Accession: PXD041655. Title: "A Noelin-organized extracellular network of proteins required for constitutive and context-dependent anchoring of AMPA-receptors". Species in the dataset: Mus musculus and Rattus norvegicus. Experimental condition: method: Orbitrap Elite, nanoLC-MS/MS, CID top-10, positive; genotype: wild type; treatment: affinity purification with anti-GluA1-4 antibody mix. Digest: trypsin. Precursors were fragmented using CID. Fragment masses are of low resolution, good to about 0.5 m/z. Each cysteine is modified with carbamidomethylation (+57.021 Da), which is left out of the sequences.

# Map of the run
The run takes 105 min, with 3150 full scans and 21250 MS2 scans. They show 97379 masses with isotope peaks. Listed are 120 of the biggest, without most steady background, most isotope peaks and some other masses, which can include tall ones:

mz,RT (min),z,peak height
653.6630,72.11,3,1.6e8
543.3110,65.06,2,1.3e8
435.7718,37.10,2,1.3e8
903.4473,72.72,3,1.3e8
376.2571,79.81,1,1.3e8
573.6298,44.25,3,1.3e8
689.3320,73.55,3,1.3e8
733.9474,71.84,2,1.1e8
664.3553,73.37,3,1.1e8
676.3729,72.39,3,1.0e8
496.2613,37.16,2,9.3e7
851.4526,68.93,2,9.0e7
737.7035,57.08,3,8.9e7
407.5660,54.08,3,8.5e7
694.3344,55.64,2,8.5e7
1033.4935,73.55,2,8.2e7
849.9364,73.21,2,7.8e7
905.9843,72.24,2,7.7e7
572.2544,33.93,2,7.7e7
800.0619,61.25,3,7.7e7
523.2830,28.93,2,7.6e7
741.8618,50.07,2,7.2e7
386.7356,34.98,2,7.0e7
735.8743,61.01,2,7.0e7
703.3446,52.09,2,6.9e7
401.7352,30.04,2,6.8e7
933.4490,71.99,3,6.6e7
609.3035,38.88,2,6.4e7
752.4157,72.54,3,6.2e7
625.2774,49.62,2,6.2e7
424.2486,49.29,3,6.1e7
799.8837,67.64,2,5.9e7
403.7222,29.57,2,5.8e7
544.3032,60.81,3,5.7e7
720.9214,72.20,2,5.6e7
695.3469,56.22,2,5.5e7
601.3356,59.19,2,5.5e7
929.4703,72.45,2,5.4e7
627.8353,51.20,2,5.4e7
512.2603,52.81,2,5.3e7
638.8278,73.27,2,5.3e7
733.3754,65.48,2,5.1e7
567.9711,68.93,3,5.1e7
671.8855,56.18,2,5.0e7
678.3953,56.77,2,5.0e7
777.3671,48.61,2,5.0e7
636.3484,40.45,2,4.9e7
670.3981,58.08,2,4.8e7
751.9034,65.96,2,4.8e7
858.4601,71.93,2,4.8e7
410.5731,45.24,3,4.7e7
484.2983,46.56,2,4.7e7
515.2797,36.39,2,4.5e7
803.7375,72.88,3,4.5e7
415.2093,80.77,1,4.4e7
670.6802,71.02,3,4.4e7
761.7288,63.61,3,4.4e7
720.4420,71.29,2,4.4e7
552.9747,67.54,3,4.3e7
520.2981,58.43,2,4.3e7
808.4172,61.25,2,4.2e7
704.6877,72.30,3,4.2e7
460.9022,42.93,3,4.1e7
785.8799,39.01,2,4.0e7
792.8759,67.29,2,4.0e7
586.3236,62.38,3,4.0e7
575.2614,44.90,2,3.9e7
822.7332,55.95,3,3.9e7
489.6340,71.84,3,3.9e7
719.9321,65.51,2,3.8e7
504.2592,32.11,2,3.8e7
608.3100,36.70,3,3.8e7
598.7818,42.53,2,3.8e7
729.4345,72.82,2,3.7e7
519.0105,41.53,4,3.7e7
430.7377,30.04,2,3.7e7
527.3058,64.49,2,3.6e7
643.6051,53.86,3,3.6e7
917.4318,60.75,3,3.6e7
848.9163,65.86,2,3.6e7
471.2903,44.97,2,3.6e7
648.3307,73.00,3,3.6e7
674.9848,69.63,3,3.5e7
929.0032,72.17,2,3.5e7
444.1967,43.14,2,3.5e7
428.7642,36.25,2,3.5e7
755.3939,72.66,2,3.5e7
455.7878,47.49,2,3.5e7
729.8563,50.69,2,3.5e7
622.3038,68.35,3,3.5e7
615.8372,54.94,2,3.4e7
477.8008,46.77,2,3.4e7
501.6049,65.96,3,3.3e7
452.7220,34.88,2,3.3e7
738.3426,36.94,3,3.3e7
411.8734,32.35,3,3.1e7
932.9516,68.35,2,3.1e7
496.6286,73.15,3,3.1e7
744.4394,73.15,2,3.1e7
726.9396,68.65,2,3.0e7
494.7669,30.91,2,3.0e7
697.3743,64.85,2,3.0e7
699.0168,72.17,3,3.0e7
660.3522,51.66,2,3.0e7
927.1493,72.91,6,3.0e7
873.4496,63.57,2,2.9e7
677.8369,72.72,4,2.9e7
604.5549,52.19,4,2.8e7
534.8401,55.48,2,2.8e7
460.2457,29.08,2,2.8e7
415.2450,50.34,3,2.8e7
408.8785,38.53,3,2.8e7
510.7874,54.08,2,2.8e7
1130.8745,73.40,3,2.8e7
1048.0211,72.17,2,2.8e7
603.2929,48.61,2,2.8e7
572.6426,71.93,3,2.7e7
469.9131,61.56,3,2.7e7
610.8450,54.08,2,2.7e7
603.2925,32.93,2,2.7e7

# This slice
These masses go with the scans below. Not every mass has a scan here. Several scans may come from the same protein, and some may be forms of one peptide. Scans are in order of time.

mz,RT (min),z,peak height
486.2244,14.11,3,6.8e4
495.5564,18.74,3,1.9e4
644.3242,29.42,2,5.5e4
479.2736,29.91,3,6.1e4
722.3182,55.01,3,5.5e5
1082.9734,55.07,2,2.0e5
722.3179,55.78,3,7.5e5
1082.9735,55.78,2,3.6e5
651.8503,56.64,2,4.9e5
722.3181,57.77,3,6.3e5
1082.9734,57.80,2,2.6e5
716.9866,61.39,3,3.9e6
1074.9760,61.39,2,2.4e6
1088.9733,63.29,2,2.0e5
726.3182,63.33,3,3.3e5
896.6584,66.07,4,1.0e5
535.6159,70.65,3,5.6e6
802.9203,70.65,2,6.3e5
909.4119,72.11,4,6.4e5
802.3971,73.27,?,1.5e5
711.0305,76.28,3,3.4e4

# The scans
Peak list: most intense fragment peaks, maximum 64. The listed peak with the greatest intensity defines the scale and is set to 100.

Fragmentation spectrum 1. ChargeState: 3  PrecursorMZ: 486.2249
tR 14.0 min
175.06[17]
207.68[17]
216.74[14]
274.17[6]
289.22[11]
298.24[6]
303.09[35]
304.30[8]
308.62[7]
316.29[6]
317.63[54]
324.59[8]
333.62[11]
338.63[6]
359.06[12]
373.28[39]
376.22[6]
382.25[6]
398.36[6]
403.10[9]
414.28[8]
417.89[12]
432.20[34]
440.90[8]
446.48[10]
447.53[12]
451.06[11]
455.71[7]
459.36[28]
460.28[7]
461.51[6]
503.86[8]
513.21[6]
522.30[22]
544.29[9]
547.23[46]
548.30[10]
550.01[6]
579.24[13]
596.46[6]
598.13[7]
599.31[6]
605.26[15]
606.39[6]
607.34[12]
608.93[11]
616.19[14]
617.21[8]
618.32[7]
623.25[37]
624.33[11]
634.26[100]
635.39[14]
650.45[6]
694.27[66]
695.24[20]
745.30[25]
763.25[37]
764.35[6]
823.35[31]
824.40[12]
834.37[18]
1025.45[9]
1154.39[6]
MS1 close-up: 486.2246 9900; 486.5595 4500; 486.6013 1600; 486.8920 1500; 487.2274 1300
Peptide call: SRDYTAESDEKR, probability 99%
Assignments:
y1: 175.06
y2: 303.09
y3: 432.20
y3++: 216.74
y4: 547.23
y4++: 274.17
y5: 634.26
y5++: 317.63
y6: 763.25
y6++: 382.25
y7: 834.37
y7++: 417.89
y10++: 607.34
b3: 359.06
b4: 522.30
b5: 623.25
b6: 694.27
b7: 823.35
b8++: 455.71
b9: 1025.45
b9++: 513.21
b10: 1154.39
y3-H2O: 414.28
y5-H2O: 616.19
y6-H2O: 745.30
y6-H2O++: 373.28
y8-H2O++: 459.36
b5-H2O: 605.26
b6-H2O++: 338.63
b7-H2O++: 403.10
y4 isotope: 548.30
b5-H2O isotope: 606.39
b5 isotope: 624.33
y5 isotope: 635.39
b6 isotope: 695.24
y6 isotope: 764.35
b7 isotope: 824.40

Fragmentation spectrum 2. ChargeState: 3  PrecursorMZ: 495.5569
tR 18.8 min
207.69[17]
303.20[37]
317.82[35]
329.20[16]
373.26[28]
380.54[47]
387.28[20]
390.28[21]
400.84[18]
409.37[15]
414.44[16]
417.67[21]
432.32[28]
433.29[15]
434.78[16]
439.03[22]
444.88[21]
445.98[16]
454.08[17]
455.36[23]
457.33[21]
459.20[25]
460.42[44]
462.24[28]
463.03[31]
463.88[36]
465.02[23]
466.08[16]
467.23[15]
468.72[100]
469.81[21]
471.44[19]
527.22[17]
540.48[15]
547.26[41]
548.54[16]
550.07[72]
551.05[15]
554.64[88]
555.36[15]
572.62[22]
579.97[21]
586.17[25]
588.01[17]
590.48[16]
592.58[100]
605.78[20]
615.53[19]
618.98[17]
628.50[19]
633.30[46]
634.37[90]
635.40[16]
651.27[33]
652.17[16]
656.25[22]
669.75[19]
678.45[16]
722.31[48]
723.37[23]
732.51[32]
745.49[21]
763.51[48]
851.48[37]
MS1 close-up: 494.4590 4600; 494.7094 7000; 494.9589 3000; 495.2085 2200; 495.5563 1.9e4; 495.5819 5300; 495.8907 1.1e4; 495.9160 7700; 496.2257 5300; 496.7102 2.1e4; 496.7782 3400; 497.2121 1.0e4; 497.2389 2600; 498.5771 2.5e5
Peptide call: S(+27.99)RDYTAESDEKR, probability 45%; (+27.99)-SRDYTAESDEKR, probability 40%; other, probability 15%
Assignments (first sequence):
y2: 303.20
y3: 432.32
y4: 547.26
y5: 634.37
y5++: 317.82
y6: 763.51
y8++: 468.72
b3: 387.28
b5: 651.27
b6: 722.31
b7: 851.48
b9++: 527.22
b5-H2O: 633.30
y9++ or b4: 550.07
y5 isotope: 635.40
b5 isotope: 652.17
b6 isotope: 723.37

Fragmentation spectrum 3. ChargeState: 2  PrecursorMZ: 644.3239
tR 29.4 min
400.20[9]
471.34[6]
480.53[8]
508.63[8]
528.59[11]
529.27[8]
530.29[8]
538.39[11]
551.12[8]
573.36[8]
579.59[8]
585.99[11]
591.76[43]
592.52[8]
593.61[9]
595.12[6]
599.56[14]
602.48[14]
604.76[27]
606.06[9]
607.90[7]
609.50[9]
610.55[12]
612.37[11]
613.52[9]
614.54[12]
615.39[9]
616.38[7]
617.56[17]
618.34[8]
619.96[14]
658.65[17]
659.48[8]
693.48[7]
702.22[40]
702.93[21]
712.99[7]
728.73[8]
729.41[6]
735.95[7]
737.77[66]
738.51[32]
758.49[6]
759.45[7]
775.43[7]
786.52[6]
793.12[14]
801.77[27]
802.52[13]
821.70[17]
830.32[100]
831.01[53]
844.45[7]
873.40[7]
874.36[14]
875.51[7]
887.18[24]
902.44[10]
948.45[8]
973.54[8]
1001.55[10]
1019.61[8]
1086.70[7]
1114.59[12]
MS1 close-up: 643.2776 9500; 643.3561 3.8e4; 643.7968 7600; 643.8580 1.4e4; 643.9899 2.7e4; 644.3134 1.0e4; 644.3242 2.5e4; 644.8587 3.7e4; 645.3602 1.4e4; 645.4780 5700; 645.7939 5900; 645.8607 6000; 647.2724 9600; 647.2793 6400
Peptide call: no peptide assigned

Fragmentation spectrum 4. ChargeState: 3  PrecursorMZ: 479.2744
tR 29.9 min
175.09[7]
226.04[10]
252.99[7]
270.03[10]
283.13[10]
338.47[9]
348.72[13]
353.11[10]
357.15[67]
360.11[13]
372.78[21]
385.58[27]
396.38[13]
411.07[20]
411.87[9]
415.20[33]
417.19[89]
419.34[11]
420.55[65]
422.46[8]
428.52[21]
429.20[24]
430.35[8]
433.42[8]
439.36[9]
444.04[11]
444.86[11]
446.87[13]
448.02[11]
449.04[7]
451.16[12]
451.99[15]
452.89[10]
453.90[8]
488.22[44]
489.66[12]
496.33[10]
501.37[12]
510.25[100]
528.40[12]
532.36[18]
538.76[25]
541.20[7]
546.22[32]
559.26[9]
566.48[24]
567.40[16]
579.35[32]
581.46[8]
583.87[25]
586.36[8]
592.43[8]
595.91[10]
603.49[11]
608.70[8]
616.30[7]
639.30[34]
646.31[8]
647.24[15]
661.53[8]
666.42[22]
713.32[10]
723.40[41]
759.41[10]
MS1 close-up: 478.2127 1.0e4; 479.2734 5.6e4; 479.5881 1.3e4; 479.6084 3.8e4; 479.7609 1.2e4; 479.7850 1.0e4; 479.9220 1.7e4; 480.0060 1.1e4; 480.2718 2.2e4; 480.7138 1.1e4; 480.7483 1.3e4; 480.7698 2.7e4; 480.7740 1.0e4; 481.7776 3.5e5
Peptide call: LRPLVSGPQAGGQR, probability 99%
Assignments:
y1: 175.09
y3: 360.11
y4: 417.19
y5: 488.22
y6: 616.30
y7: 713.32
y7++: 357.15
y8++: 385.58
y9++: 429.20
y12++: 583.87
b5: 579.35
b6: 666.42
b7: 723.40
b10++: 510.25
b11++: 538.76

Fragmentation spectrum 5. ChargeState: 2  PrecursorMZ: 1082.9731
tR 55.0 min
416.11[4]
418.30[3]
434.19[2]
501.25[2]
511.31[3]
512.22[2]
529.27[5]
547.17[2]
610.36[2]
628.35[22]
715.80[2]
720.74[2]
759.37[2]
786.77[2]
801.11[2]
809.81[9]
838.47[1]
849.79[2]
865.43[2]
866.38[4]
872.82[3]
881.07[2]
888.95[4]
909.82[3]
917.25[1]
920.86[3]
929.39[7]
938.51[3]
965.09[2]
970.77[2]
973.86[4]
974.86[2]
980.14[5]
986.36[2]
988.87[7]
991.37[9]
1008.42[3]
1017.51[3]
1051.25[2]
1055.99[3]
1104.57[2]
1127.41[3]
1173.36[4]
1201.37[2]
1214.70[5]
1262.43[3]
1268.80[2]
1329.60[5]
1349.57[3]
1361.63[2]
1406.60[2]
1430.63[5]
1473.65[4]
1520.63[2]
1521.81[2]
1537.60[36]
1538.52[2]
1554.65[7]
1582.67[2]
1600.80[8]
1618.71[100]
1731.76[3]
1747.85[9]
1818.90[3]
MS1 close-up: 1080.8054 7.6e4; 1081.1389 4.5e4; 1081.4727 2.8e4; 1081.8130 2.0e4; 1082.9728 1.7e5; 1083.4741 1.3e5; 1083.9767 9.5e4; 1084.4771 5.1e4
Peptide call: SMQSIPCM(+15.99)SHSSGMPLGATGL, probability 99%
Assignments:
y5: 418.30
y7: 628.35
y8: 759.37
y12: 1127.41
y13: 1214.70
y15: 1521.81
y16: 1618.71
y16++: 809.81
y17: 1731.76
y17++: 866.38
y18: 1818.90
y18++: 909.82
y19++: 973.86
b4: 434.19
b5: 547.17
b11: 1262.43
b12: 1349.57
b13: 1406.60
b14: 1537.60
b16: 1747.85
y16-H2O: 1600.80
b4-H2O: 416.11
b5-H2O: 529.27
b14 isotope: 1538.52

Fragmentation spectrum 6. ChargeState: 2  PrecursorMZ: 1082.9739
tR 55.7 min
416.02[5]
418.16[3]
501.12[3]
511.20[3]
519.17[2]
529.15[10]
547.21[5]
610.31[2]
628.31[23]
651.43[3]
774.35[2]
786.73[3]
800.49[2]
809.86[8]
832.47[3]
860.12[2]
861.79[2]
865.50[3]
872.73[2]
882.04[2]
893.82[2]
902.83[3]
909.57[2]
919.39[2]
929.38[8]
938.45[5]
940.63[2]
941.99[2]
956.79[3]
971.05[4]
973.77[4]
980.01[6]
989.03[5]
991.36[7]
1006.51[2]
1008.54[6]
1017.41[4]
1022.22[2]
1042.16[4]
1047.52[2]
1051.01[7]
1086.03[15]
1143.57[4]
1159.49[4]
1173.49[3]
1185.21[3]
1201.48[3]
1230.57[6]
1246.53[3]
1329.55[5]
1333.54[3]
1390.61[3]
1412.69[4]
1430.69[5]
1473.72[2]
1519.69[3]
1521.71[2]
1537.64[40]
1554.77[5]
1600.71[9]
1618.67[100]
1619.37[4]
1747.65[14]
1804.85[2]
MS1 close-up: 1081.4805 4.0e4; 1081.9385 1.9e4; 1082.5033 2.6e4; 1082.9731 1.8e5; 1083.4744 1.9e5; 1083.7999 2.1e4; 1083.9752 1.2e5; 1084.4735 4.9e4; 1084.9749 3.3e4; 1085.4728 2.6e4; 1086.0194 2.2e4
The same precursor as scan 5. A modification may sit on another residue here, which would move the fragments between the two sites. Shared peaks include scan 5's b5, b14, b16, y5, y7, y15, y16 and y16++.
Peptide call: SMQSIPCMSHSSGM(+15.99)PLGATGL, probability 99%
Assignments:
y5: 418.16
y7: 628.31
y9: 832.47
y10: 919.39
y11: 1006.51
y12: 1143.57
y13: 1230.57
y15: 1521.71
y16: 1618.67
y16++: 809.86
b5: 547.21
b10: 1159.49
b11: 1246.53
b12: 1333.54
b13: 1390.61
b14: 1537.64
b16: 1747.65
b17: 1804.85
y7-H2O: 610.31
y16-H2O: 1600.71
b4-H2O: 416.02
b5-H2O: 529.15
b14-H2O: 1519.69
b18-H2O++: 929.38

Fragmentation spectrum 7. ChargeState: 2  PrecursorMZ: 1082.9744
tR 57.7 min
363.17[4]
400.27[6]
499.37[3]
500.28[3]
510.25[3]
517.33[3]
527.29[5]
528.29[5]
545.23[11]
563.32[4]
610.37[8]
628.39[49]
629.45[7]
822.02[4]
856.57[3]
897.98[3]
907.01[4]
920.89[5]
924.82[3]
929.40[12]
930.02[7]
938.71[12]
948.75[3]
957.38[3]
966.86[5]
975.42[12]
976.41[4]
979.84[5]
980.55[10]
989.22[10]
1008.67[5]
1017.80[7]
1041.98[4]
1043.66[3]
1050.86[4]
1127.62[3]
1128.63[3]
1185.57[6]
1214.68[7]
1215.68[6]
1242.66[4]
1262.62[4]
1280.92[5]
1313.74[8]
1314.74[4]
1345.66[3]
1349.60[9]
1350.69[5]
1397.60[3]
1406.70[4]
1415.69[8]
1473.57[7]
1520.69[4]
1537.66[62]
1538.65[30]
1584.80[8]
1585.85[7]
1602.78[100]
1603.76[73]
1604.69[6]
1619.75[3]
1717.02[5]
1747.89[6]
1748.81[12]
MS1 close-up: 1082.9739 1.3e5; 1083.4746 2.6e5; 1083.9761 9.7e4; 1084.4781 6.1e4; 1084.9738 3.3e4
Same precursor as scan 6, but 2 min later. A modification may sit on another residue here, which would move the fragments between the two sites. Shared peaks include scan 6's b14, b16 and y7.
Peptide call: SM(+15.99)QSIPCMSHSSGMPLGATGL, probability 98%
Assignments:
y7: 628.39
y12: 1127.62
y13: 1214.68
y14: 1345.66
y16: 1602.78
b3: 363.17
b5: 563.32
b11: 1262.62
b12: 1349.60
b13: 1406.70
b14: 1537.66
b16: 1747.89
b18++: 938.71
b19++: 989.22
y5-H2O: 400.27
y7-H2O: 610.37
y16-H2O: 1584.80
b5-H2O: 545.23
b14-NH3: 1520.69
b18-H2O++: 929.40
y7 isotope: 629.45
y13 isotope: 1215.68
b12 isotope: 1350.69
b14 isotope: 1538.65
y16-H2O isotope: 1585.85
y16 isotope: 1603.76

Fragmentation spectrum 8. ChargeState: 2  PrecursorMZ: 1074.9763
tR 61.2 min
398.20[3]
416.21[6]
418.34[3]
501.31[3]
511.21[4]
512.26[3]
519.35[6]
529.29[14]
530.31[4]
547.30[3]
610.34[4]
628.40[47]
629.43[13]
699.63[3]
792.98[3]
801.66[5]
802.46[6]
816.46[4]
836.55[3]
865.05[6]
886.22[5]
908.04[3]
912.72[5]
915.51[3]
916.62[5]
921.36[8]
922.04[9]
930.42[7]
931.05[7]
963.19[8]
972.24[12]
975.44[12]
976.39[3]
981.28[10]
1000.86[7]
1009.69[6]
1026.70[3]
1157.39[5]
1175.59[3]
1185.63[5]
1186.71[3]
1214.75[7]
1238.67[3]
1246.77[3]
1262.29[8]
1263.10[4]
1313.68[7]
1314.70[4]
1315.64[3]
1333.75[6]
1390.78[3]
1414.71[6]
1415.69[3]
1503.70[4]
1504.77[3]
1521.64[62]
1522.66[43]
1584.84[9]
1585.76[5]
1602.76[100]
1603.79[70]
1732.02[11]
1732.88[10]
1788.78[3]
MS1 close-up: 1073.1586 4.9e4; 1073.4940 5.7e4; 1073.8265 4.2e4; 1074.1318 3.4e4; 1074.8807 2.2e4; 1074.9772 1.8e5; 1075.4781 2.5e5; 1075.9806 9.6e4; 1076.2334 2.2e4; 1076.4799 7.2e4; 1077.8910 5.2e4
Relative to scan 5, this peptide measures about 15.99 Da lighter. Shared peaks include that scan's b5, y5, y7 and y13. Moved by the same mass: that scan's b14 to 1521.64, y16 to 1602.76.
Peptide call: SMQSIPCMSHSSGMPLGATGL, probability 99%
Assignments:
y5: 418.34
y7: 628.40
y9: 816.46
y13: 1214.75
y16: 1602.76
b5: 547.30
b14: 1521.64
b17: 1788.78
b19++: 981.28
y7-H2O: 610.34
y16-H2O: 1584.84
b4-H2O: 416.21
b5-H2O: 529.29
b14-H2O: 1503.70
b18-H2O++: 921.36
a5: 519.35
y7 isotope: 629.43
b14-H2O isotope: 1504.77
b14 isotope: 1522.66
y16-H2O isotope: 1585.76
y16 isotope: 1603.79

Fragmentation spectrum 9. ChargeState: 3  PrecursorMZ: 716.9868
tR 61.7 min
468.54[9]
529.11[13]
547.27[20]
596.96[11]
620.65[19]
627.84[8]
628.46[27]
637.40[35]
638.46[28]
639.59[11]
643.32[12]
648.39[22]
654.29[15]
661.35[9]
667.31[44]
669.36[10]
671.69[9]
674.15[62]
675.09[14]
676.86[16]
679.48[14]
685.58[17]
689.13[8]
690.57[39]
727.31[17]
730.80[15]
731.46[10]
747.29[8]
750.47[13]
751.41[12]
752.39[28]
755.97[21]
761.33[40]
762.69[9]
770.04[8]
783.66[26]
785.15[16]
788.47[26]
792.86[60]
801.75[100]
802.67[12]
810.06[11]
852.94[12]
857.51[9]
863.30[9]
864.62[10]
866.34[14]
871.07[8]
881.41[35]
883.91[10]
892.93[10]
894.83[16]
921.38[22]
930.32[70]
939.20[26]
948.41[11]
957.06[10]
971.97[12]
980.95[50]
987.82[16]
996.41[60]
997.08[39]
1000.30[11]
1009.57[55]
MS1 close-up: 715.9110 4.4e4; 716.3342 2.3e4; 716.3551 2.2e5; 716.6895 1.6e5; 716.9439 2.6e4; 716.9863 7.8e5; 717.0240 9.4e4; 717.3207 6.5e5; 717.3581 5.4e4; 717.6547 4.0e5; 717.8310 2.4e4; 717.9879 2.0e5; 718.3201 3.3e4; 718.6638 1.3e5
The same neutral mass as scan 8, in a different charge state. Shared peaks include scan 8's b5, b19++ and y7.
Peptide call: SMQSIPCMSHSSGMPLGATGL, probability 90%
Assignments:
y7: 628.46
y16++: 801.75
b5: 547.27
b12++: 667.31
b14++: 761.33
b15++: 810.06
b16++: 866.34
b17++: 894.83
b18++: 930.32
b19++: 980.95
b20++: 1009.57

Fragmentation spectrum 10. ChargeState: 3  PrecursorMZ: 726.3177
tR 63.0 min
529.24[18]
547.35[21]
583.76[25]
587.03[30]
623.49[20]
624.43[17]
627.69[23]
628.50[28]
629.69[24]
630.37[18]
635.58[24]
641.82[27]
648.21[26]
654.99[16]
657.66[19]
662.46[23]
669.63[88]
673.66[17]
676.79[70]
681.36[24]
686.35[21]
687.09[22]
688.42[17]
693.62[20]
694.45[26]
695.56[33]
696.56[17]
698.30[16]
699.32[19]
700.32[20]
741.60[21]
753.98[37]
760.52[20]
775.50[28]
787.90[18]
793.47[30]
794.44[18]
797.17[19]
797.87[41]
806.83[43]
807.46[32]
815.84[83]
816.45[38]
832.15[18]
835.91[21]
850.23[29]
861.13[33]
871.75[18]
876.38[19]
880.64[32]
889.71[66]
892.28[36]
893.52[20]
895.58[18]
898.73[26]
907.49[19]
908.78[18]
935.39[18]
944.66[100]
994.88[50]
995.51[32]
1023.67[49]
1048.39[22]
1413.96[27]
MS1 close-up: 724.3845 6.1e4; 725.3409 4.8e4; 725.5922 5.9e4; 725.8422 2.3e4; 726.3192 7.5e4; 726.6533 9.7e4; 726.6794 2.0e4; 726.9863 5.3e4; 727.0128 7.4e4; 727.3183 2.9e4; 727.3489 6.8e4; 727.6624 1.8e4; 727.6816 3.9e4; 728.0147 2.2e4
Peptide call: SMQSIPCMSHSS(+27.99)GMPLGATGL, probability 35%; SMQSIPCMSHS(+27.99)SGMPLGATGL, probability 25%; SMQSIPCMS(+27.99)HSSGMPLGATGL, probability 25%
Assignments (first sequence):
y7: 628.50
y9: 816.45
y16++: 815.84
b5: 547.35
b8: 935.39
b12++: 681.36
b14++: 775.50
b16++: 880.64
b17++: 908.78
b18++: 944.66
b19++: 994.88
b20++: 1023.67
b5-H2O: 529.24

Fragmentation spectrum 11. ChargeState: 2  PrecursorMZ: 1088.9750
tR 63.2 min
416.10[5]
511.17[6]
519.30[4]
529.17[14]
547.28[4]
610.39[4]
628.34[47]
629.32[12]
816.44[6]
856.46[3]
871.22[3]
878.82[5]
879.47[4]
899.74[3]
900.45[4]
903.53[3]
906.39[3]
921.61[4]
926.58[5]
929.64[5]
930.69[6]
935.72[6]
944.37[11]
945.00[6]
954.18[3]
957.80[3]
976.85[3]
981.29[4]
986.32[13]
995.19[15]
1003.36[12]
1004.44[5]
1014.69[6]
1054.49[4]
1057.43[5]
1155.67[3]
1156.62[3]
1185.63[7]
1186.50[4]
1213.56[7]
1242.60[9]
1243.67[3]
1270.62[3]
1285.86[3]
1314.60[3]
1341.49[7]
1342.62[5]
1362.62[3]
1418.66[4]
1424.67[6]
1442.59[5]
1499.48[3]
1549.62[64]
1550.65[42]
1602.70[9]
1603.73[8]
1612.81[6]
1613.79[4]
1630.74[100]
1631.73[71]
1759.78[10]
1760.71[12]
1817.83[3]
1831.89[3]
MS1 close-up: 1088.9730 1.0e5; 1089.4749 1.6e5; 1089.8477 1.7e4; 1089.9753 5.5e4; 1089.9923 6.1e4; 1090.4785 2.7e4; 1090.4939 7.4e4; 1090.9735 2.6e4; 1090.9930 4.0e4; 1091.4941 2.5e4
Peptide call: SMQSIPCMSHS(+27.99)SGMPLGATGL, probability 30%; SMQSIPCMSHSS(+27.99)GMPLGATGL, probability 5%; other, probability 65%
Assignments (first sequence):
y7: 628.34
y9: 816.44
y10: 903.53
y12: 1155.67
y13: 1242.60
y16: 1630.74
b5: 547.28
b13: 1418.66
b14: 1549.62
b16: 1759.78
b18++: 944.37
b19++: 995.19
y7-H2O: 610.39
y16-H2O: 1612.81
b4-H2O: 416.10
b5-H2O: 529.17
a5: 519.30
y7 isotope: 629.32
y13 isotope: 1243.67
b14 isotope: 1550.65
y16-H2O isotope: 1613.79
y16 isotope: 1631.73
b16 isotope: 1760.71

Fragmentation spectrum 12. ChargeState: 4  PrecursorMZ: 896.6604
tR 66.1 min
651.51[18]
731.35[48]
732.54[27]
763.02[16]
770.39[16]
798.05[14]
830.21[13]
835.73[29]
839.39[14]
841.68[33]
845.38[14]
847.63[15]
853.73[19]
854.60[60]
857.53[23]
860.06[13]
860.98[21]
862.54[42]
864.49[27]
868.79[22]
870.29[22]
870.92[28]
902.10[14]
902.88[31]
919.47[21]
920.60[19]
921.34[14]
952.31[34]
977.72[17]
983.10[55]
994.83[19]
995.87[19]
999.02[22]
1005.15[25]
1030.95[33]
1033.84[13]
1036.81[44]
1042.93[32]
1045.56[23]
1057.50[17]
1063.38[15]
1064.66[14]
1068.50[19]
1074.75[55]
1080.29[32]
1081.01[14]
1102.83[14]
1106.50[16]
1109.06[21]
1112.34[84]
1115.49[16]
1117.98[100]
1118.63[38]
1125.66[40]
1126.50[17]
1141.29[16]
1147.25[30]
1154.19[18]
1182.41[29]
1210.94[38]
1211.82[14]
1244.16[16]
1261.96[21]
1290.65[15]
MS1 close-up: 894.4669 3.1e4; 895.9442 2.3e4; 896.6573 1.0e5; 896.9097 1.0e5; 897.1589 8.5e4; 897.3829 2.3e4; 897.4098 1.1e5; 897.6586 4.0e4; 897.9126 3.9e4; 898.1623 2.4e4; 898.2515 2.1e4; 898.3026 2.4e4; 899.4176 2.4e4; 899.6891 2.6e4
Peptide call: (+27.99)-KECENCDCLQGFQLTHSLGGGTGSGMGTLLISK, probability 20%; KECENCDCLQGFQLTHS(+27.99)LGGGTGSGMGTLLISK, probability 10%; other, probability 70%
Assignments (first sequence):
y7: 731.35
y8: 862.54
y9: 919.47
y11: 1063.38
b17++: 1068.50
b21++: 1210.94
y11-H2O: 1045.56
y7 isotope: 732.54

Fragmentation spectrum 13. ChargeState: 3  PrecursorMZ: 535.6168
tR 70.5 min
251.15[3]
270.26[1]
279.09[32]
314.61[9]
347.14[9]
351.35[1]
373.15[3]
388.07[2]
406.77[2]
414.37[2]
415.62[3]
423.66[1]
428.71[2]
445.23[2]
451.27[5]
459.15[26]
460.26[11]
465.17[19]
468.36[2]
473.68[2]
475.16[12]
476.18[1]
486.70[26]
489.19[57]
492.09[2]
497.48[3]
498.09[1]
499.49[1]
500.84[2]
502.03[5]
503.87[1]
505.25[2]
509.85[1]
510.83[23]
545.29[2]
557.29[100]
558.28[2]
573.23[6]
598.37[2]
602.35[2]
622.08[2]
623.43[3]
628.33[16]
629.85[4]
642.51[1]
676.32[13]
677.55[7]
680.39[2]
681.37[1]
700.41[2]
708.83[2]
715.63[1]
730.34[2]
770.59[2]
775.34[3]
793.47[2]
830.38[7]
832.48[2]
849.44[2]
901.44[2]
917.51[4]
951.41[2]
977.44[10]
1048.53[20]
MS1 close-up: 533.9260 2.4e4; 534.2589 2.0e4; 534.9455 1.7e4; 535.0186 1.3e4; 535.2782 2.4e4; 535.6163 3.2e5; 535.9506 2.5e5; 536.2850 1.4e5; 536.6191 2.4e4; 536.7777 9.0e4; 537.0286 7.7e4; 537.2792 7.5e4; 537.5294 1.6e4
Peptide call: LHFFMPGFAPLTAR, probability 99%
Assignments:
y3: 347.14
y4: 460.26
y5: 557.29
y5++: 279.09
y6: 628.33
y6++: 314.61
y7: 775.34
y7++: 388.07
y8: 832.48
y9++: 465.17
b2: 251.15
b5: 676.32
b7: 830.38
b7++: 415.62
b8: 977.44
b8++: 489.19
b9: 1048.53
b10++: 573.23
b11++: 629.85
b7-H2O++: 406.77
y5 isotope: 558.28

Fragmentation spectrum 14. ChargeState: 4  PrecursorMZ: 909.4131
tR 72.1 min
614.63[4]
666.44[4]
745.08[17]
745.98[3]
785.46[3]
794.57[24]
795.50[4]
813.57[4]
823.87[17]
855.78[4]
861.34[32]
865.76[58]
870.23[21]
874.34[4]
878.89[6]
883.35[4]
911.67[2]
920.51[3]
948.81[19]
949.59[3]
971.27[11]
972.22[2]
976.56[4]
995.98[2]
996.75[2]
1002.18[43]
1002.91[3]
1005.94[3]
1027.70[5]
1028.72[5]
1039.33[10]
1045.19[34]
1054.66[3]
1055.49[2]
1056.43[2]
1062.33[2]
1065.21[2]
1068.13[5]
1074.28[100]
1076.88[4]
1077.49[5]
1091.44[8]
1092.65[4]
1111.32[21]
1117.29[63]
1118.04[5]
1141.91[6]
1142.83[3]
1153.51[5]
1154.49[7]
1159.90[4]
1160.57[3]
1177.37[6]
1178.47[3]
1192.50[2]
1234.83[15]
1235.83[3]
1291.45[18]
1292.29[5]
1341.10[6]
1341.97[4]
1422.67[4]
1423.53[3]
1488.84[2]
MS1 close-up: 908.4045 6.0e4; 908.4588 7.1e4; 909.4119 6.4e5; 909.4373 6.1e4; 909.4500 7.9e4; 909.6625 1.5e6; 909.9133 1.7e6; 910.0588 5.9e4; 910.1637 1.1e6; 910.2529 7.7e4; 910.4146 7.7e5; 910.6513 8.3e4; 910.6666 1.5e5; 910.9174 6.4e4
Peptide call: ASQESECYVIDAEVLTHDVPYHDYFYTINR, probability 99%
Assignments:
y5: 666.44
y6: 813.57
y7: 976.56
y8: 1091.44
y11: 1488.84
y11++: 745.08
y12++: 794.57
y15++: 971.27
y16++: 1027.70
y20++: 1234.83
y20+++: 823.87
y21++: 1291.45
y21+++: 861.34
y23+++: 948.81
y24+++: 1002.18
y27+++: 1117.29
b19++: 1074.28
y25+++ or b26+++: 1045.19
y27-NH3+++ or y27-H2O+++: 1111.32

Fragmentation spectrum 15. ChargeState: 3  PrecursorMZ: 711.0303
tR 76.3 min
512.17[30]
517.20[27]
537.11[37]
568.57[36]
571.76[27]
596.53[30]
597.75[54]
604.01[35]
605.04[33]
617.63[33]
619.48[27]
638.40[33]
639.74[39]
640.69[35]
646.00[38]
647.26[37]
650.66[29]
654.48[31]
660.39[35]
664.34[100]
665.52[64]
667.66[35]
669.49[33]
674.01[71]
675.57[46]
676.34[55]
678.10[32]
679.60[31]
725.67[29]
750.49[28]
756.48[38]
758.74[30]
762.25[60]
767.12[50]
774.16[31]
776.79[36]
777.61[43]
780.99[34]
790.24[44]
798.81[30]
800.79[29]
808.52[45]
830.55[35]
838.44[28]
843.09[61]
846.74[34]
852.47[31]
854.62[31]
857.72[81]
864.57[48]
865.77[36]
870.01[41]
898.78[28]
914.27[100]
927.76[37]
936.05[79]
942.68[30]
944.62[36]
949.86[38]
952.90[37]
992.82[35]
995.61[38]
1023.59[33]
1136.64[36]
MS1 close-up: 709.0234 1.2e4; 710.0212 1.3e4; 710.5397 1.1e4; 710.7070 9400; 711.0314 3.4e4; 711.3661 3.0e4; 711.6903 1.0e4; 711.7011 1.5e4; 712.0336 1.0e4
Peptide call: YNFDNLGQALMSLFVLASK, probability 99%
Assignments:
y5: 517.20
y6: 664.34
y7: 777.61
y8: 864.57
y9: 995.61
y17++: 927.76
b9: 1023.59
b10: 1136.64
b12++: 678.10
b15++: 857.72
b16++: 914.27
b17++: 949.86
b6-NH3: 750.49
b13-H2O++: 725.67
b14-H2O++: 798.81
b9++ or a4: 512.17
y12++ or b5: 654.48

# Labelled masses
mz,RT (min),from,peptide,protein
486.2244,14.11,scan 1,SRDYTAESDEKR,Gramd1b
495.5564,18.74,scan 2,S(+27.99)RDYTAESDEKR (site uncertain),Gramd1b
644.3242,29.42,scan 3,unassigned,-
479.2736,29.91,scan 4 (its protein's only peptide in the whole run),LRPLVSGPQAGGQR,Lmtk3 (rests on one peptide)
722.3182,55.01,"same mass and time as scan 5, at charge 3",SMQSIPCM(+15.99)SHSSGMPLGATGL,Gria1
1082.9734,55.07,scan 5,SMQSIPCM(+15.99)SHSSGMPLGATGL,Gria1
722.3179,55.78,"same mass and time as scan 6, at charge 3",SMQSIPCMSHSSGM(+15.99)PLGATGL,Gria1
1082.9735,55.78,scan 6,SMQSIPCMSHSSGM(+15.99)PLGATGL,Gria1
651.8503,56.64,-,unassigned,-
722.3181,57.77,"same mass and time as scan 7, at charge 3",SM(+15.99)QSIPCMSHSSGMPLGATGL,Gria1
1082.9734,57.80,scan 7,SM(+15.99)QSIPCMSHSSGMPLGATGL,Gria1
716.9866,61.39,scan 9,SMQSIPCMSHSSGMPLGATGL,Gria1
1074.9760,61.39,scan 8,SMQSIPCMSHSSGMPLGATGL,Gria1
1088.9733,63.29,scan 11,SMQSIPCMSHS(+27.99)SGMPLGATGL (only a guess),"Gria1, if the peptide is right"
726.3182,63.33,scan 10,SMQSIPCMSHSS(+27.99)GMPLGATGL (site uncertain),Gria1
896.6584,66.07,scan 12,(+27.99)-KECENCDCLQGFQLTHSLGGGTGSGMGTLLISK (only a guess),"Tubb3, if the peptide is right"
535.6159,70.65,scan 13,LHFFMPGFAPLTAR,Tubb3 (or a close relative)
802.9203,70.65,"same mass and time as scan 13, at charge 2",LHFFMPGFAPLTAR,Tubb3 (or a close relative)
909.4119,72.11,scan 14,ASQESECYVIDAEVLTHDVPYHDYFYTINR,Gramd1b
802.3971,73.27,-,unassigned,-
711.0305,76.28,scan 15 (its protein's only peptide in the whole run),YNFDNLGQALMSLFVLASK,Cacna1g (or a close relative) (rests on one peptide)

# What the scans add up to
- Scans 1, 2 and 14: 2 peptides of Protein Aster-B (Gramd1b, Q80TI0). These scans cover residues 454-483 and 723-734 of its 738 residues.